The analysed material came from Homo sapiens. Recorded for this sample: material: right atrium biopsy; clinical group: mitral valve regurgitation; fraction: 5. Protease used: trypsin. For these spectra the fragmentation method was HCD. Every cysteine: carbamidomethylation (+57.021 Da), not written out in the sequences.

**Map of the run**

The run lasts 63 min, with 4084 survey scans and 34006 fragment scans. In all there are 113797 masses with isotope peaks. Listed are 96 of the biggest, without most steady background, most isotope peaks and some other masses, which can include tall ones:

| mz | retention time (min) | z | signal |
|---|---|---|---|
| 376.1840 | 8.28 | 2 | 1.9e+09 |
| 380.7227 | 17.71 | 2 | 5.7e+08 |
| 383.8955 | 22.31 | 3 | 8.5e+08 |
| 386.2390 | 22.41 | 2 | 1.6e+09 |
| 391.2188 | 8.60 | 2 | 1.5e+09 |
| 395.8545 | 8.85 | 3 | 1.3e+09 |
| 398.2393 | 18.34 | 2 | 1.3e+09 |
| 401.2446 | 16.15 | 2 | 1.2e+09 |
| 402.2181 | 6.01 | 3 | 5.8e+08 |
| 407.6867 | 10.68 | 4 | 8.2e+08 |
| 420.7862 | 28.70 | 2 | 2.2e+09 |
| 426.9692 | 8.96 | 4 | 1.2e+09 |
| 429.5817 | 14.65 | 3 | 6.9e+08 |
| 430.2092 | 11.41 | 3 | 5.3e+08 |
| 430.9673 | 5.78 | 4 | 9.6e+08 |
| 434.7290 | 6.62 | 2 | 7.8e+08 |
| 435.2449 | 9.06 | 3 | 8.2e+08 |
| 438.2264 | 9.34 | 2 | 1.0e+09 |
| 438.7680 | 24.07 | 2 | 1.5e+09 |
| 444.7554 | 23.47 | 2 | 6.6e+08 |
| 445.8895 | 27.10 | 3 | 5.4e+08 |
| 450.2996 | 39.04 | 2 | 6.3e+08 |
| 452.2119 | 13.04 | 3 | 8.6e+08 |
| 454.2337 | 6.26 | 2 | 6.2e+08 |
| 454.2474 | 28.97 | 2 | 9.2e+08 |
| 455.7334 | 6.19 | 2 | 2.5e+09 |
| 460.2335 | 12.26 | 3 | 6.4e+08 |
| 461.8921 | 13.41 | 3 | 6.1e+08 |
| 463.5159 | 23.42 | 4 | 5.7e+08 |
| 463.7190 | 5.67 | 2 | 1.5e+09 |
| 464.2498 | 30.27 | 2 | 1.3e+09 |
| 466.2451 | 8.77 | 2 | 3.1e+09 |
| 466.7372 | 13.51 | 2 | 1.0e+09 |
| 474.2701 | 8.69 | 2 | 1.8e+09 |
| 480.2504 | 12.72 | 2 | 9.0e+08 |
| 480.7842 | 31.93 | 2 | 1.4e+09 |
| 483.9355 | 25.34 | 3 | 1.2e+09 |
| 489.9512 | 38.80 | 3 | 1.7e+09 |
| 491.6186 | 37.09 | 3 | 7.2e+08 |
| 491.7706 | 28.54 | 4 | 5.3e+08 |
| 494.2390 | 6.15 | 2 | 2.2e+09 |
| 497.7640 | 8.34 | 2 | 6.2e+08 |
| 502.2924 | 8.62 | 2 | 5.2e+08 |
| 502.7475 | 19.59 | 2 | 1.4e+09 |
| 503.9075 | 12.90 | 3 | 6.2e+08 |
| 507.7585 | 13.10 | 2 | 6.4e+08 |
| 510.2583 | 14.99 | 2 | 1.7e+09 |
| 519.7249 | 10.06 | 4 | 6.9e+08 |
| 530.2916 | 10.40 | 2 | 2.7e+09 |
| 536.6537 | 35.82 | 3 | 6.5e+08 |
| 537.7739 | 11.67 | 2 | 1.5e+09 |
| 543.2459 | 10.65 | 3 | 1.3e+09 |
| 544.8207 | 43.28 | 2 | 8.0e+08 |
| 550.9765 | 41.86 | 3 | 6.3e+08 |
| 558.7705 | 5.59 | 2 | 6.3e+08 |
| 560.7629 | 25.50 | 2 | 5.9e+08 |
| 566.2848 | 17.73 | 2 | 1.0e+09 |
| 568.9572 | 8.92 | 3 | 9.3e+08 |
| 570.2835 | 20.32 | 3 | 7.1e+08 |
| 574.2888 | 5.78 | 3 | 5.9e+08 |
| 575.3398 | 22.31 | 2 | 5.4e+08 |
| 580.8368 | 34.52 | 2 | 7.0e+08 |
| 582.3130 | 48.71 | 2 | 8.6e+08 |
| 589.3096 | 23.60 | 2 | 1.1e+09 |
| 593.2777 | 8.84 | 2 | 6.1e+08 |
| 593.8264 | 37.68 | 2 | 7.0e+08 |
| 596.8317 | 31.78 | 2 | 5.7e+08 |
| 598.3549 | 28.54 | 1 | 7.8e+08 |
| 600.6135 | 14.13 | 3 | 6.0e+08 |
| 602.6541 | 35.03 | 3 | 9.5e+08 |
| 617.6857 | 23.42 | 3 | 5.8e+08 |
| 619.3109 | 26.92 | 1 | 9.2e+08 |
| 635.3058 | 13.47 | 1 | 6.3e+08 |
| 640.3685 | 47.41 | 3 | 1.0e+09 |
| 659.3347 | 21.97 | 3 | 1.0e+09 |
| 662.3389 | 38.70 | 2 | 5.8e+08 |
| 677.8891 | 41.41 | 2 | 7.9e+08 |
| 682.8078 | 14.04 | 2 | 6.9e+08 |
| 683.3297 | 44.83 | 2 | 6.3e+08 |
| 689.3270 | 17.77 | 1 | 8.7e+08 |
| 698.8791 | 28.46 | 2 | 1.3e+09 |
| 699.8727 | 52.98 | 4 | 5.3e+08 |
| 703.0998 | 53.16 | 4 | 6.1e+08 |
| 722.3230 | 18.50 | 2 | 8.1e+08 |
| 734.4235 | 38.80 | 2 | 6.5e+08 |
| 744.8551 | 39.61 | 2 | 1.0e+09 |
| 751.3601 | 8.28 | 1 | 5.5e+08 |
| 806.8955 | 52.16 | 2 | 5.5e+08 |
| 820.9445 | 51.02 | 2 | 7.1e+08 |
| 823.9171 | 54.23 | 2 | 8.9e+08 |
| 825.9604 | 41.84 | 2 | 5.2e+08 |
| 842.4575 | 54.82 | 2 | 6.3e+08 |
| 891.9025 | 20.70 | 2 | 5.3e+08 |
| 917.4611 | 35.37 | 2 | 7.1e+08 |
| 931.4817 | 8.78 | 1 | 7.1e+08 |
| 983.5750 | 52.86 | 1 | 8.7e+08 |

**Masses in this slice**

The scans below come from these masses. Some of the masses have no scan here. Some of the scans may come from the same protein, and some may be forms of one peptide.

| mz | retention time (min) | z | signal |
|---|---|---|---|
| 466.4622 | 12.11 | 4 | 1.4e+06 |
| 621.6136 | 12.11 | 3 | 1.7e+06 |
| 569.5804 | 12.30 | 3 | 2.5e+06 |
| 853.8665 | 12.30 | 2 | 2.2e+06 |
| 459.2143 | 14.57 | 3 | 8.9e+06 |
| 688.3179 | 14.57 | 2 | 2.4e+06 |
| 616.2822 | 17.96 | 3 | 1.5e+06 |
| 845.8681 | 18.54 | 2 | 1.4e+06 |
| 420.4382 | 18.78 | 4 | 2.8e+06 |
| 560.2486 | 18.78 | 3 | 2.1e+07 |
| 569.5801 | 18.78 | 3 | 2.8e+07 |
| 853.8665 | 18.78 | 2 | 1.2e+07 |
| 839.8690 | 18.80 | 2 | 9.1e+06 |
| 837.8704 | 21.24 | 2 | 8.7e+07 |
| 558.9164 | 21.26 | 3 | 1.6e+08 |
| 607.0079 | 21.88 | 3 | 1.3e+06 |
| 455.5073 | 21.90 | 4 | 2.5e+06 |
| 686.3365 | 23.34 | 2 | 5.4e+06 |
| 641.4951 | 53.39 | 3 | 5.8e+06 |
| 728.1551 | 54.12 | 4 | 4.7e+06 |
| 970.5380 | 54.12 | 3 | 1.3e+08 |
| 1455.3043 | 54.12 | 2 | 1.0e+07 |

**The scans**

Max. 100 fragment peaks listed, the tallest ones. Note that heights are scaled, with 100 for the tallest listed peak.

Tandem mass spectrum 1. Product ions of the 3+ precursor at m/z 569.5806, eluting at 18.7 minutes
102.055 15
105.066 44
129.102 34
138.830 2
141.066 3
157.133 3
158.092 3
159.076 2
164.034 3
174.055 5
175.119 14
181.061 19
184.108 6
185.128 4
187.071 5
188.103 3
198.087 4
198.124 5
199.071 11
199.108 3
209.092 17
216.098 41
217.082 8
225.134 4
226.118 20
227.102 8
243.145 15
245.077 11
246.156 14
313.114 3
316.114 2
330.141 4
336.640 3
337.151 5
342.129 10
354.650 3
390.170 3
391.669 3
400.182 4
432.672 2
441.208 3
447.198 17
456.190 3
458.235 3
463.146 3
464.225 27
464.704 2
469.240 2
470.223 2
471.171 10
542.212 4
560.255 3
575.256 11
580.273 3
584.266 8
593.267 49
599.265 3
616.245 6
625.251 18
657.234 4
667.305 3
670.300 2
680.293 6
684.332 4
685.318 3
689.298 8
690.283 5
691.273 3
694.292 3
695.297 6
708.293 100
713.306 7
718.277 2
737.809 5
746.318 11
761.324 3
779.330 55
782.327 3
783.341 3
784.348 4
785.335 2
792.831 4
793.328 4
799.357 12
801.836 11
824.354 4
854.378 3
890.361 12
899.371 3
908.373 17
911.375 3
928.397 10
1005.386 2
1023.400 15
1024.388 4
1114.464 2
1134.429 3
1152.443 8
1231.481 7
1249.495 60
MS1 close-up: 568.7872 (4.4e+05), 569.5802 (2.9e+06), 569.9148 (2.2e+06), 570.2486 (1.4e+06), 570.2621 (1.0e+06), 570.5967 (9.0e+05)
Top candidate: SQNKPEDEADEW(diox)AR (prob. 0.90)
Identified fragments:
y1 175.119
y2 246.156
y3 464.225
y4 593.267
y5 708.293
y5++ 354.650
y6 779.330
y6++ 390.170
y7 908.373
y8 1023.400
y9 1152.443
y10 1249.495
y10++ 625.251
y11++ 689.298
y12++ 746.318
b2 216.098
b3 330.141
b4 458.235
b6 684.332
b7 799.357
b7++ 400.182
b8 928.397
b8++ 464.704
b10 1114.464
y1-NH3 158.092
y3-NH3 447.198
y4-H2O 575.256
y5-H2O 690.283
y5-NH3 691.273
y6-H2O 761.324
y7-H2O 890.361
y8-H2O 1005.386
y9-H2O 1134.429
y10-H2O 1231.481
y10-H2O++ 616.245
y11-H2O++ 680.293
y12-NH3++ 737.809
y13-NH3++ 801.836
b2-H2O 198.087
b2-NH3 199.071
b3-NH3 313.114
b4-NH3 441.208
b6-NH3 667.305
b7-NH3 782.327
b7-NH3++ 391.669
b8-NH3 911.375
b8-NH3++ 456.190
a2 188.103
internal-AD-CO 159.076
internal-AD 187.071
internal-PE-CO 199.108
internal-PE-H2O 209.092
internal-ED-CO 217.082
internal-PE 227.102
internal-NK 243.145
internal-ED 245.077
internal-DEA 316.114
internal-PED 342.129
internal-DEW(diox) 463.146
internal-NKPE 469.240
internal-KPED 470.223
internal-PEDE 471.171
internal-PEDEA 542.212
internal-PEDEAD 657.234
Imm-E 102.055

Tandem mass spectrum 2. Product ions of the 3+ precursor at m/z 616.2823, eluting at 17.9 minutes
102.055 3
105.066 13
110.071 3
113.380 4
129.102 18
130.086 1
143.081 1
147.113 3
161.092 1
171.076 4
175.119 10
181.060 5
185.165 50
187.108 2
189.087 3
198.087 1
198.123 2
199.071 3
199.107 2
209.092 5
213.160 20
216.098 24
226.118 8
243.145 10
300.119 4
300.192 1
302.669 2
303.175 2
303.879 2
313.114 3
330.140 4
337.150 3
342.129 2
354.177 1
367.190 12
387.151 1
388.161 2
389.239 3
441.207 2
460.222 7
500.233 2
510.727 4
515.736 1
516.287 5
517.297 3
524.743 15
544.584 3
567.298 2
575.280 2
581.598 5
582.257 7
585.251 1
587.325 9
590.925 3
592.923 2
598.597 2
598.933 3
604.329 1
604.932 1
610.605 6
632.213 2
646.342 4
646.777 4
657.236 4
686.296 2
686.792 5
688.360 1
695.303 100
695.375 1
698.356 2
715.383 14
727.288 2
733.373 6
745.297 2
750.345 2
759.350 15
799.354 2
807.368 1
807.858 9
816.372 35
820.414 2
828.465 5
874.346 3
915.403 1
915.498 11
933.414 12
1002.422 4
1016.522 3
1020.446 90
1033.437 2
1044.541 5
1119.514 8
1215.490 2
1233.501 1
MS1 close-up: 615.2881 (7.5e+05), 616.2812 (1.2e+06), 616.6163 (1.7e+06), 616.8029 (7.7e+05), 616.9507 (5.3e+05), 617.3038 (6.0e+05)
Compared with scan 1, the neutral mass is about 140.11 Da heavier. Shared peaks include scan 1's b2, b3, b7 and y1. Moved by the same mass, divided by the ion's charge: that scan's y3 to 604.329 (y4 here), y4 to 733.373 (y5 here), y6++ to 460.222 (y7++ here), y10++ to 695.303 (y11++ here), y11++ to 759.350 (y12++ here).
Top candidate: SQNKPEDEADEW(ox)ARR (prob. 0.70)
Identified fragments:
y1 175.119
y4 604.329
y4++ 302.669
y5 733.373
y5++ 367.190
y7++ 460.222
y8++ 524.743
y9++ 582.257
y10++ 646.777
y11++ 695.303
y12++ 759.350
y13++ 816.372
y13+++ 544.584
b2 216.098
b3 330.140
b7 799.354
y8-H2O++ 515.736
y11-H2O++ 686.296
y11-NH3++ 686.792
y12-H2O++ 750.345
y13-H2O++ 807.368
y13-NH3++ 807.858
b2-H2O 198.087
b2-NH3 199.071
b3-NH3 313.114
b4-NH3 441.207
precursor-NH3+++ 610.605
internal-NK 243.145
internal-PED 342.129
internal-PEDEAD 657.236
Imm-E 102.055

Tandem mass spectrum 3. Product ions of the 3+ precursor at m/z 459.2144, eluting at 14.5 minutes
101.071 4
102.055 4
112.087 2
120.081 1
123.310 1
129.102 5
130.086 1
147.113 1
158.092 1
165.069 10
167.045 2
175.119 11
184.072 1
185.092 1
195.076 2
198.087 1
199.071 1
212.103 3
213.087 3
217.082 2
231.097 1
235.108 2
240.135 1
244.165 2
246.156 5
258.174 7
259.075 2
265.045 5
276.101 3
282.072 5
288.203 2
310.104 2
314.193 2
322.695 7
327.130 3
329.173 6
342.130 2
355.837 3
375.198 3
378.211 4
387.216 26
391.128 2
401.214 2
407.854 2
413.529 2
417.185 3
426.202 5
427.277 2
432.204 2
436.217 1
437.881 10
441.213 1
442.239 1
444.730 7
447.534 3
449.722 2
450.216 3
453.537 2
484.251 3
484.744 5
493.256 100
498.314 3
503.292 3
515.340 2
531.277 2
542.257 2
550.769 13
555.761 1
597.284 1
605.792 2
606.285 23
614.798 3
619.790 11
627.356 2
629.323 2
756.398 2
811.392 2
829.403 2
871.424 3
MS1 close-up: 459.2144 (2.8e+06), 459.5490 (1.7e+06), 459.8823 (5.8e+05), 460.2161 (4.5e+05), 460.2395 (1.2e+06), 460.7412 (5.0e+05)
Top candidate: M(ox)QDPDEEALRR (prob. 0.99)
Identified fragments:
y1 175.119
y4 515.340
y4++ 258.174
y5++ 322.695
y6++ 387.216
y7++ 444.730
y8++ 493.256
y8+++ 329.173
y9++ 550.769
y10++ 614.798
b2 276.101
b3 391.128
y1-NH3 158.092
y2-NH3 314.193
y3-NH3 427.277
y4-NH3 498.314
y5-NH3 627.356
y6-NH3 756.398
y6-H2O++ 378.211
y7-NH3 871.424
y7-NH3++ 436.217
y8-H2O++ 484.251
y8-NH3++ 484.744
y9-NH3++ 542.257
y10-H2O++ 605.792
y10-NH3++ 606.285
b2-CH4SO 212.103
b2-NH3 259.075
b3-CH4SO 327.130
precursor-CH4SO+++ 437.881
precursor-NH3+++ 453.537
internal-DP-CO 185.092
internal-DP 213.087
internal-PDE 342.130
Imm-Q 101.071
Imm-E 102.055
Imm-R-NH3 112.087

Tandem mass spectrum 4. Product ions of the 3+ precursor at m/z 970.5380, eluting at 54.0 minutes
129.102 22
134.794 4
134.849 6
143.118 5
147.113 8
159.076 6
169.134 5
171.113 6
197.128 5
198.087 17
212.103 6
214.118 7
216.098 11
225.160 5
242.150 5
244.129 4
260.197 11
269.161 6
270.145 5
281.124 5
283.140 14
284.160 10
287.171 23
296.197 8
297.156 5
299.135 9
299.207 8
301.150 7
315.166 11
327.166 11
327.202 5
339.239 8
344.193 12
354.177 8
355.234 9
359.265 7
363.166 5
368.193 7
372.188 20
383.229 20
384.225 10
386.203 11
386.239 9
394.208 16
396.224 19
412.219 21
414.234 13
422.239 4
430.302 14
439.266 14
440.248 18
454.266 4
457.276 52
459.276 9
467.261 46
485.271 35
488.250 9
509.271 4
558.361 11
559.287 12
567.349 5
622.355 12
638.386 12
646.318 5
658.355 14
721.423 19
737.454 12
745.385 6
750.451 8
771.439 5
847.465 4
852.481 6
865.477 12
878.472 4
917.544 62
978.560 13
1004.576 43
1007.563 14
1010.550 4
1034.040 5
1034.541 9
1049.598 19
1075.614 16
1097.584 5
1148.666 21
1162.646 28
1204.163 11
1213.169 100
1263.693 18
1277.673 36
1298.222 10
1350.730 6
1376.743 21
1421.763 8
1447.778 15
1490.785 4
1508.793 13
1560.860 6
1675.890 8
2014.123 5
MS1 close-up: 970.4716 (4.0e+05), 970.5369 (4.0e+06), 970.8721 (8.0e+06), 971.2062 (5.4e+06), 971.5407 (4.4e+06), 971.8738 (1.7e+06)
Top candidate: ASGVGLPGGSLPIKDLAVDSASPVYQAVIK (prob. 0.99)
Identified fragments:
y1 147.113
y2 260.197
y3 359.265
y4 430.302
y5 558.361
y6 721.423
y8 917.544
y8++ 459.276
y9 1004.576
y10 1075.614
y11 1162.646
y12 1277.673
y13 1376.743
y14 1447.778
y15 1560.860
y16 1675.890
y19 2014.123
y19++ 1007.563
y24++ 1213.169
y26++ 1298.222
b2 159.076
b3 216.098
b4 315.166
b5 372.188
b6 485.271
y1-H2O 129.102
y24-H2O++ 1204.163
b3-H2O 198.087
b4-H2O 297.156
b5-H2O 354.177
b6-H2O 467.261
b11-H2O 878.472
b19-H2O++ 865.477
a4 287.171
a5 344.193
a6 457.276
internal-GL-CO 143.118
internal-PV-CO 169.134
internal-GL 171.113
internal-PV 197.128
internal-PGG 212.103
internal-GVG 214.118
internal-KD 244.129
internal-SPV 284.160
internal-PGGS 299.135
internal-SGVG 301.150
internal-GVGL 327.202
internal-PIK 339.239
internal-YQA 363.166
internal-PGGSL 412.219
internal-PIKD 454.266
internal-PVYQ 488.250
internal-PGGSLP 509.271
internal-PVYQA 559.287
internal-PIKDL 567.349
internal-PIKDLA 638.386
internal-PVYQAV 658.355

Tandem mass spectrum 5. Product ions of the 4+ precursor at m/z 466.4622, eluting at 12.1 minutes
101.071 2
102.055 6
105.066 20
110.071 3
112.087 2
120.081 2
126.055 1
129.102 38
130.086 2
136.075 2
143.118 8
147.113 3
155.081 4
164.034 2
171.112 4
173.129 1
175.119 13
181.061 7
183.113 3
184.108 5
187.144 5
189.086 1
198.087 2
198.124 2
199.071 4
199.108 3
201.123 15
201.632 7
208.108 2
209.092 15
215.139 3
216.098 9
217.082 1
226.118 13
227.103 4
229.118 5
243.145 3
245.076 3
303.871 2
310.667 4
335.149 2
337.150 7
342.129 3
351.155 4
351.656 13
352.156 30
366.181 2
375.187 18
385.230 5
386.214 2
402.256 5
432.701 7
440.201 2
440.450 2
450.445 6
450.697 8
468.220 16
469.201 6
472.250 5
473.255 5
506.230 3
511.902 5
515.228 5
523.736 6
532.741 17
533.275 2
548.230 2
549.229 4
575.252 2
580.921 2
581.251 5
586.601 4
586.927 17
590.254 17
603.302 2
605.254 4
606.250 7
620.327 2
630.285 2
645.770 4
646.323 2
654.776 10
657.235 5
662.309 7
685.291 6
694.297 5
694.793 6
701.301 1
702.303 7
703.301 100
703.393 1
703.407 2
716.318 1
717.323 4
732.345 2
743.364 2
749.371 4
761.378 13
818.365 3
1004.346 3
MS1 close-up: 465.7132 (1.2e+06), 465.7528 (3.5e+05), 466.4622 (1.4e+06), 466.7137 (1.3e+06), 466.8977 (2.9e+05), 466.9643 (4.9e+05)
Against scan 1, this peptide measures about 156.10 Da heavier. The peaks in common include that scan's b2 and y1. Shifted by that mass, divided by the ion's charge: scan 1's y2 to 402.256 (y3 here), y3 to 620.327 (y4 here), y4 to 749.371 (y5 here), y5++ to 432.701 (y6++ here), y6++ to 468.220 (y7++ here).
Top candidate: SQNKPEDEADEW(diox)ARR (prob. 0.90)
Identified fragments:
y1 175.119
y3 402.256
y3++ 201.632
y4 620.327
y4++ 310.667
y5 749.371
y5++ 375.187
y6++ 432.701
y7++ 468.220
y8++ 532.741
y9++ 590.254
y10++ 654.776
y11++ 703.301
y11+++ 469.201
y12+++ 511.902
b2 216.098
y3-NH3 385.230
y4-NH3 603.302
y5-NH3 732.345
y5-H2O++ 366.181
y8-H2O++ 523.736
y9-H2O++ 581.251
y10-H2O++ 645.770
y11-H2O++ 694.297
y11-NH3++ 694.793
b2-H2O 198.087
b2-NH3 199.071
internal-PE-CO 199.108
internal-PE-H2O 209.092
internal-ED-CO 217.082
internal-PE 227.103
internal-NK 243.145
internal-ED 245.076
internal-PED 342.129
internal-EW(diox)AR 575.252
internal-PEDEAD 657.235
Imm-Q 101.071
Imm-E 102.055
Imm-R-NH3 112.087

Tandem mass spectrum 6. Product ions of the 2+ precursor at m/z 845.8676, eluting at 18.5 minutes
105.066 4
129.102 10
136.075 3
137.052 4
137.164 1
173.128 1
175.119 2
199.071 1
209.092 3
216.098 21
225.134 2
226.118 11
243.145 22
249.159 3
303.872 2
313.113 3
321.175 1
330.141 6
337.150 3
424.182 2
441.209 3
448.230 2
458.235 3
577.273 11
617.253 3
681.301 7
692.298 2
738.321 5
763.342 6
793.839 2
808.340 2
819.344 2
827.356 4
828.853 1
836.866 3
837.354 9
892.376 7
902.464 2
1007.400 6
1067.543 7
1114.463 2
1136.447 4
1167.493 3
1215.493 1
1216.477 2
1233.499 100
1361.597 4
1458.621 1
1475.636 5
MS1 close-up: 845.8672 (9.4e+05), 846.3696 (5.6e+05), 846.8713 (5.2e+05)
Relative to scan 1, the neutral mass is about 16.00 Da lighter. Recurring here: scan 1's b2, b3, b4, b10 and y1. Shifted by that mass: scan 1's y3 to 448.230, y4 to 577.273, y5 to 692.298, y6 to 763.342, y7 to 892.376.
Top candidate: SQNKPEDEADEW(ox)AR (prob. 0.75)
Identified fragments:
y1 175.119
y3 448.230
y4 577.273
y5 692.298
y6 763.342
y7 892.376
y8 1007.400
y9 1136.447
y10 1233.499
y10++ 617.253
y11 1361.597
y11++ 681.301
y12 1475.636
y12++ 738.321
b2 216.098
b3 330.141
b4 458.235
b10 1114.463
y10-H2O 1215.493
y10-NH3 1216.477
y12-NH3 1458.621
y13-NH3++ 793.839
b2-NH3 199.071
b3-NH3 313.113
b4-NH3 441.209
precursor-H2O++ 836.866
precursor-NH3++ 837.354
internal-NK 243.145

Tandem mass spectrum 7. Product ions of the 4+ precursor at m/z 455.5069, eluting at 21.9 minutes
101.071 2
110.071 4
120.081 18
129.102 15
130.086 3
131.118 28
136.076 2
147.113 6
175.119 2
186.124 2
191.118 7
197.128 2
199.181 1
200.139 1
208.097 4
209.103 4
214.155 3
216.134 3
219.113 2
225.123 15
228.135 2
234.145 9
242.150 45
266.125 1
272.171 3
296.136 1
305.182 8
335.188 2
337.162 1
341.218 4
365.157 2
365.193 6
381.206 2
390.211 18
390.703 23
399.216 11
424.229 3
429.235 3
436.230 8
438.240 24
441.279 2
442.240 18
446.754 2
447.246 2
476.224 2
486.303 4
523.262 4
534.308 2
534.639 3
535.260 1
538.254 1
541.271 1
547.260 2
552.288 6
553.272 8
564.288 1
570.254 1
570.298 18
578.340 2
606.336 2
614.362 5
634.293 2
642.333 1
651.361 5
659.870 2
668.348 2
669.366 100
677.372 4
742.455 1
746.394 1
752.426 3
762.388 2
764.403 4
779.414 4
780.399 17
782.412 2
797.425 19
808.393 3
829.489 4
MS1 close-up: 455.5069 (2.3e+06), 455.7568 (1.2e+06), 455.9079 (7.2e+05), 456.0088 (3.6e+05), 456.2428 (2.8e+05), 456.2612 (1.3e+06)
Top candidate: FAPGKSTTSISKQTLPR (prob. 0.90)
Identified fragments:
y1 175.119
y2 272.171
y4 486.303
y5 614.362
y6 742.455
y7 829.489
y12++ 659.870
y14++ 752.426
y15+++ 534.308
b2 219.113
y12-NH3++ 651.361
b6-H2O 570.298
a2 191.118
Imm-Q 101.071
Imm-F 120.081
y15+++ M+1 534.639

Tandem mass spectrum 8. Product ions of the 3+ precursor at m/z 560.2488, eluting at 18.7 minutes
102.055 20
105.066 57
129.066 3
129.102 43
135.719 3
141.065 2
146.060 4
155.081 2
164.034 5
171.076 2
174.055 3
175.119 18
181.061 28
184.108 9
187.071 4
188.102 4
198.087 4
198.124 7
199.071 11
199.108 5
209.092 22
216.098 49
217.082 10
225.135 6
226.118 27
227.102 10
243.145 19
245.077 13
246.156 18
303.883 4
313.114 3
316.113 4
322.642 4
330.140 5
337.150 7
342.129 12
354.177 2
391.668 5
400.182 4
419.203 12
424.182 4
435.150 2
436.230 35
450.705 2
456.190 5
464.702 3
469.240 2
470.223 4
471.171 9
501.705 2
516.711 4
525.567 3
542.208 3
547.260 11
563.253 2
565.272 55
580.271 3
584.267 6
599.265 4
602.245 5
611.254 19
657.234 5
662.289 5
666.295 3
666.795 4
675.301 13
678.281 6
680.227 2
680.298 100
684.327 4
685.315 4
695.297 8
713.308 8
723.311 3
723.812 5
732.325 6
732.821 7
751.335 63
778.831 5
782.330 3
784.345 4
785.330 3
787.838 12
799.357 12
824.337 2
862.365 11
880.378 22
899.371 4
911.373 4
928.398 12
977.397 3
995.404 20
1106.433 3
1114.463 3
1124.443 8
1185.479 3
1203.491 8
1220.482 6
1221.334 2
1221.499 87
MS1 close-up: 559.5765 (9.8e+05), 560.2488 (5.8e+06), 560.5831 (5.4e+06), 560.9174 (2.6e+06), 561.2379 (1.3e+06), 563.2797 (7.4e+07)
Compared with scan 1, this peptide measures about 28.00 Da lighter. The peaks in common include that scan's b6, b7, b7++, b8, b8++, b10, y1 and y2. Shifted by that mass: that scan's y3 to 436.230, y4 to 565.272, y5 to 680.298, y6 to 751.335, y7 to 880.378.
Top candidate: SQNKPEDEADEW(kyn)AR (prob. 0.90)
Identified fragments:
y1 175.119
y2 246.156
y3 436.230
y4 565.272
y5 680.298
y6 751.335
y7 880.378
y8 995.404
y9 1124.443
y10 1221.499
y10++ 611.254
y11++ 675.301
y12++ 732.325
b2 216.098
b3 330.140
b6 684.327
b7 799.357
b7++ 400.182
b8 928.398
b8++ 464.702
b10 1114.463
y3-NH3 419.203
y4-H2O 547.260
y5-H2O 662.289
y7-H2O 862.365
y8-H2O 977.397
y9-H2O 1106.433
y10-H2O 1203.491
y10-H2O++ 602.245
y11-H2O++ 666.295
y12-H2O++ 723.311
y12-NH3++ 723.812
y13-NH3++ 787.838
b2-H2O 198.087
b2-NH3 199.071
b3-NH3 313.114
b7-NH3 782.330
b7-NH3++ 391.668
b8-NH3 911.373
b8-NH3++ 456.190
a2 188.102
internal-AD 187.071
internal-PE-CO 199.108
internal-PE-H2O 209.092
internal-ED-CO 217.082
internal-PE 227.102
internal-NK 243.145
internal-ED 245.077
internal-DEA 316.113
internal-PED 342.129
internal-DEW(kyn) 435.150
internal-NKPE 469.240
internal-KPED 470.223
internal-PEDE 471.171
internal-PEDEA 542.208
internal-PEDEAD 657.234
Imm-E 102.055
y11-H2O++ M+1 666.795
y12++ M+1 732.821

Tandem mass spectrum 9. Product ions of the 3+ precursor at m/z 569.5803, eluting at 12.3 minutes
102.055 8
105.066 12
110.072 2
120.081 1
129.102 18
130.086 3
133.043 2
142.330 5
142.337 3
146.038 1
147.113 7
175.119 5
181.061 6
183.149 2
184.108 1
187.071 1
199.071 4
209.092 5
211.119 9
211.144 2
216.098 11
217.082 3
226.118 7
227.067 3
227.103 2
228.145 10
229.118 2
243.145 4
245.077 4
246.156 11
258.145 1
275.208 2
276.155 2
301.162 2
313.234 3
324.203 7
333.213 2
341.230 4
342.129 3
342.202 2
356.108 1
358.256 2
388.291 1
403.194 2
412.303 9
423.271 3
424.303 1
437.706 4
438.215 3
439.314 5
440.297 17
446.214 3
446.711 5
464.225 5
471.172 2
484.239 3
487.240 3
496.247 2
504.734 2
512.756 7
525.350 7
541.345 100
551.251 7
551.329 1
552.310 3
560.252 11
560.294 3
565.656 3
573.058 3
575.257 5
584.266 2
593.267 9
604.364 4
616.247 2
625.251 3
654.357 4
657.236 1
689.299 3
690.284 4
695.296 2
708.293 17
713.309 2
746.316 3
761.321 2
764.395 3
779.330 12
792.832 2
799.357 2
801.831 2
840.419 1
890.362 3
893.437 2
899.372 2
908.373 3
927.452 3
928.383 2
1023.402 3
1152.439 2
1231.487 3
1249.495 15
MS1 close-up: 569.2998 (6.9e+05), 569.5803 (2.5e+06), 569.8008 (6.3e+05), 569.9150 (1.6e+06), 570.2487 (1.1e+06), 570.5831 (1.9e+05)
The same precursor as scan 1, but 6 min earlier. The peaks in common include that scan's y6, y7, y8, y9, y10, y10++, y11++ and y12++.
Top candidate: SQNKPEDEADEW(diox)AR (prob. 0.90)
Identified fragments:
y1 175.119
y2 246.156
y3 464.225
y4 593.267
y5 708.293
y6 779.330
y7 908.373
y8 1023.402
y9 1152.439
y10 1249.495
y10++ 625.251
y11++ 689.299
y12++ 746.316
b2 216.098
b7 799.357
y2-H2O 228.145
y3-H2O 446.214
y4-H2O 575.257
y5-H2O 690.284
y6-H2O 761.321
y7-H2O 890.362
y10-H2O 1231.487
y10-H2O++ 616.247
y13-NH3++ 801.831
b2-NH3 199.071
internal-PED 342.129
internal-PEDE 471.172
internal-PEDEAD 657.236
Imm-E 102.055

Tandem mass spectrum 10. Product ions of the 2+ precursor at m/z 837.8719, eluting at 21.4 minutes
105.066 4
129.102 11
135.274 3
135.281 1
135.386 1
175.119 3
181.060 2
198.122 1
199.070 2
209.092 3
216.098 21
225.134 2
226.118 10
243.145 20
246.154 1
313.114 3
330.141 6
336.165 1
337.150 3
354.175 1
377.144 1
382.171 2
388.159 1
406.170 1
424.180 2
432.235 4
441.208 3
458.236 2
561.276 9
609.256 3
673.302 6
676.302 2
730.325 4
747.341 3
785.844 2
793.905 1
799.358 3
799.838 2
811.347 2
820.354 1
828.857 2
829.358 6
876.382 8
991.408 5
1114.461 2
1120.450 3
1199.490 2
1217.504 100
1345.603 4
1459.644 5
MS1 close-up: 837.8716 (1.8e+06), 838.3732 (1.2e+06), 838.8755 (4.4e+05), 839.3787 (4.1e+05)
Relative to scan 8, the neutral mass is about 4.00 Da lighter. Recurring here: scan 8's b2, b3, b7, b10, y1 and y2. Shifted by that mass: that scan's y3 to 432.235, y4 to 561.276, y5 to 676.302, y6 to 747.341, y7 to 876.382.
Top candidate: SQNKPEDEADEWAR (prob. 0.99)
Identified fragments:
y1 175.119
y2 246.154
y3 432.235
y4 561.276
y5 676.302
y6 747.341
y7 876.382
y8 991.408
y9 1120.450
y10 1217.504
y10++ 609.256
y11 1345.603
y11++ 673.302
y12 1459.644
y12++ 730.325
b2 216.098
b3 330.141
b4 458.236
b7 799.358
b10 1114.461
y10-H2O 1199.490
y13-NH3++ 785.844
b2-NH3 199.070
b3-NH3 313.114
b4-NH3 441.208
precursor-H2O++ 828.857
precursor-NH3++ 829.358
internal-NK 243.145

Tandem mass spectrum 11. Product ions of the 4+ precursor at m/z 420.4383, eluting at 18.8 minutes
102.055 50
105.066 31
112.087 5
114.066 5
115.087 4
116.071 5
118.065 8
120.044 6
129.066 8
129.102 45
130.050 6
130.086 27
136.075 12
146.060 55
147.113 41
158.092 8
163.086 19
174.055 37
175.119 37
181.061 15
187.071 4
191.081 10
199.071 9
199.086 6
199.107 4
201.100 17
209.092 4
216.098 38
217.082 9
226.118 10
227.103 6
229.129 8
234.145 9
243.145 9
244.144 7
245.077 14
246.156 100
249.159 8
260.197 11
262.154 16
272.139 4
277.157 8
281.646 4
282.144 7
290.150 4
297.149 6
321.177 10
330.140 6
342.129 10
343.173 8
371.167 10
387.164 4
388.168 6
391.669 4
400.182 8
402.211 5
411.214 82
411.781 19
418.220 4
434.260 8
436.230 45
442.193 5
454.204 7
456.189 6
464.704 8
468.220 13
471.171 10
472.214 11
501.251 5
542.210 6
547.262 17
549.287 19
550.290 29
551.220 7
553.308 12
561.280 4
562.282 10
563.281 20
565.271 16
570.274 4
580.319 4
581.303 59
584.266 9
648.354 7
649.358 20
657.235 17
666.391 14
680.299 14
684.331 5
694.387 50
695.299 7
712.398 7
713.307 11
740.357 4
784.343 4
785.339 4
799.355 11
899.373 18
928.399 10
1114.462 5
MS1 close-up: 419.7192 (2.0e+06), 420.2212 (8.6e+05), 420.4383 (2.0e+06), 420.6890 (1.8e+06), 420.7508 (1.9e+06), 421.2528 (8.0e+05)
The same neutral mass as scan 8, in a different charge state and at about the same time. Shared peaks include that scan's b8, b8++, b10, y1, y2, y3, y4 and y5.
Top candidate: SQNKPEDEADEW(kyn)AR (prob. 0.90)
Identified fragments:
y1 175.119
y2 246.156
y3 436.230
y4 565.271
y5 680.299
b2 216.098
b3 330.140
b6 684.331
b7 799.355
b7++ 400.182
b8 928.399
b8++ 464.704
b10 1114.462
y1-NH3 158.092
y2-NH3 229.129
y3-H2O 418.220
y4-H2O 547.262
b2-NH3 199.071
b7-NH3++ 391.669
b8-NH3++ 456.189
internal-PED 342.129
internal-PEDE 471.171
internal-PEDEA 542.210
internal-PEDEAD 657.235
Imm-E 102.055
Imm-R-NH3 112.087

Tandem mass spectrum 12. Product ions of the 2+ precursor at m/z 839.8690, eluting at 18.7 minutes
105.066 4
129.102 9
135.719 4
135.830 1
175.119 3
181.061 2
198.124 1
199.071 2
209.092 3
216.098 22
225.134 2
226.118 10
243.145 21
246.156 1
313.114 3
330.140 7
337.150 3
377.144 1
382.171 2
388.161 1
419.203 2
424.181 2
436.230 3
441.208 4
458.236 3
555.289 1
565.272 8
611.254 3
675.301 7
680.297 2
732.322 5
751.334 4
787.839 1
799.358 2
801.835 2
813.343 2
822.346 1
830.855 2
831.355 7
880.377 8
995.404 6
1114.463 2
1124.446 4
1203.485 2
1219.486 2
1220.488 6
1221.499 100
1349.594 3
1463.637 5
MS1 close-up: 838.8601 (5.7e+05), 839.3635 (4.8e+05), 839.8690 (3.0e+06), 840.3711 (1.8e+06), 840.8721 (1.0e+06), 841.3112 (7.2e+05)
Same neutral mass as scan 11, at another charge and at about the same time. Shared peaks include scan 11's b3, b7, b10, y1, y2, y3, y4 and y5.
Top candidate: SQNKPEDEADEW(kyn)AR (prob. 0.90)
Identified fragments:
y1 175.119
y2 246.156
y3 436.230
y4 565.272
y5 680.297
y6 751.334
y7 880.377
y8 995.404
y9 1124.446
y10 1221.499
y10++ 611.254
y11 1349.594
y11++ 675.301
y12 1463.637
y12++ 732.322
b2 216.098
b3 330.140
b4 458.236
b5 555.289
b7 799.358
b10 1114.463
y3-NH3 419.203
y10-H2O 1203.485
y13-NH3++ 787.839
b2-NH3 199.071
b3-NH3 313.114
b4-NH3 441.208
precursor-H2O++ 830.855
precursor-NH3++ 831.355
internal-NK 243.145

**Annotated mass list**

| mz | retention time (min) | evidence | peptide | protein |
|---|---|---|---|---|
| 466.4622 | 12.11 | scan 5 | SQNKPEDEADEW(diox)ARR | LDB3 |
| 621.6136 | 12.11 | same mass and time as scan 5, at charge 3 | SQNKPEDEADEW(diox)ARR | LDB3 |
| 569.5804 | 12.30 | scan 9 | SQNKPEDEADEW(diox)AR | LDB3 |
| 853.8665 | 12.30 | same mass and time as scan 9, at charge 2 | SQNKPEDEADEW(diox)AR | LDB3 |
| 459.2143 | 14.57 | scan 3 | M(ox)QDPDEEALRR | LDB3 |
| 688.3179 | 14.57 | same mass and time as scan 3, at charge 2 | M(ox)QDPDEEALRR | LDB3 |
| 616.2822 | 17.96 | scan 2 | SQNKPEDEADEW(ox)ARR (uncertain) | LDB3, if the peptide is right |
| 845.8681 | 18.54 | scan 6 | SQNKPEDEADEW(ox)AR (uncertain) | LDB3, if the peptide is right |
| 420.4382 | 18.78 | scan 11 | SQNKPEDEADEW(kyn)AR | LDB3 |
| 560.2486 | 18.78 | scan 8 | SQNKPEDEADEW(kyn)AR | LDB3 |
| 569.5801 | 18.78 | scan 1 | SQNKPEDEADEW(diox)AR | LDB3 |
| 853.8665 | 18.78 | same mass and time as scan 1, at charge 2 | SQNKPEDEADEW(diox)AR | LDB3 |
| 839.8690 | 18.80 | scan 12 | SQNKPEDEADEW(kyn)AR | LDB3 |
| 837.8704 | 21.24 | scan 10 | SQNKPEDEADEWAR | LDB3 |
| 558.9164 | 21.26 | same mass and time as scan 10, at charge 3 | SQNKPEDEADEWAR | LDB3 |
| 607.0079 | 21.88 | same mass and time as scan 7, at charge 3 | FAPGKSTTSISKQTLPR | LDB3 |
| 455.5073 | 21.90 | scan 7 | FAPGKSTTSISKQTLPR | LDB3 |
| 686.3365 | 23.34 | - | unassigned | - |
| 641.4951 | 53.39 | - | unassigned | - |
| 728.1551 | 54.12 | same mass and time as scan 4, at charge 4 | ASGVGLPGGSLPIKDLAVDSASPVYQAVIK | LDB3 |
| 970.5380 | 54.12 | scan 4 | ASGVGLPGGSLPIKDLAVDSASPVYQAVIK | LDB3 |
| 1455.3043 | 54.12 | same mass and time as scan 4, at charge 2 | ASGVGLPGGSLPIKDLAVDSASPVYQAVIK | LDB3 |

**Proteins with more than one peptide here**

- Scans 1, 3, 4, 5, 7, 8, 9, 10, 11 and 12: 5 peptides of LIM domain-binding protein 3 (LDB3, O75112). These scans cover residues 222-266, 287-297 and 500-516 of its 727 residues. Scans 2 and 6 may belong here too.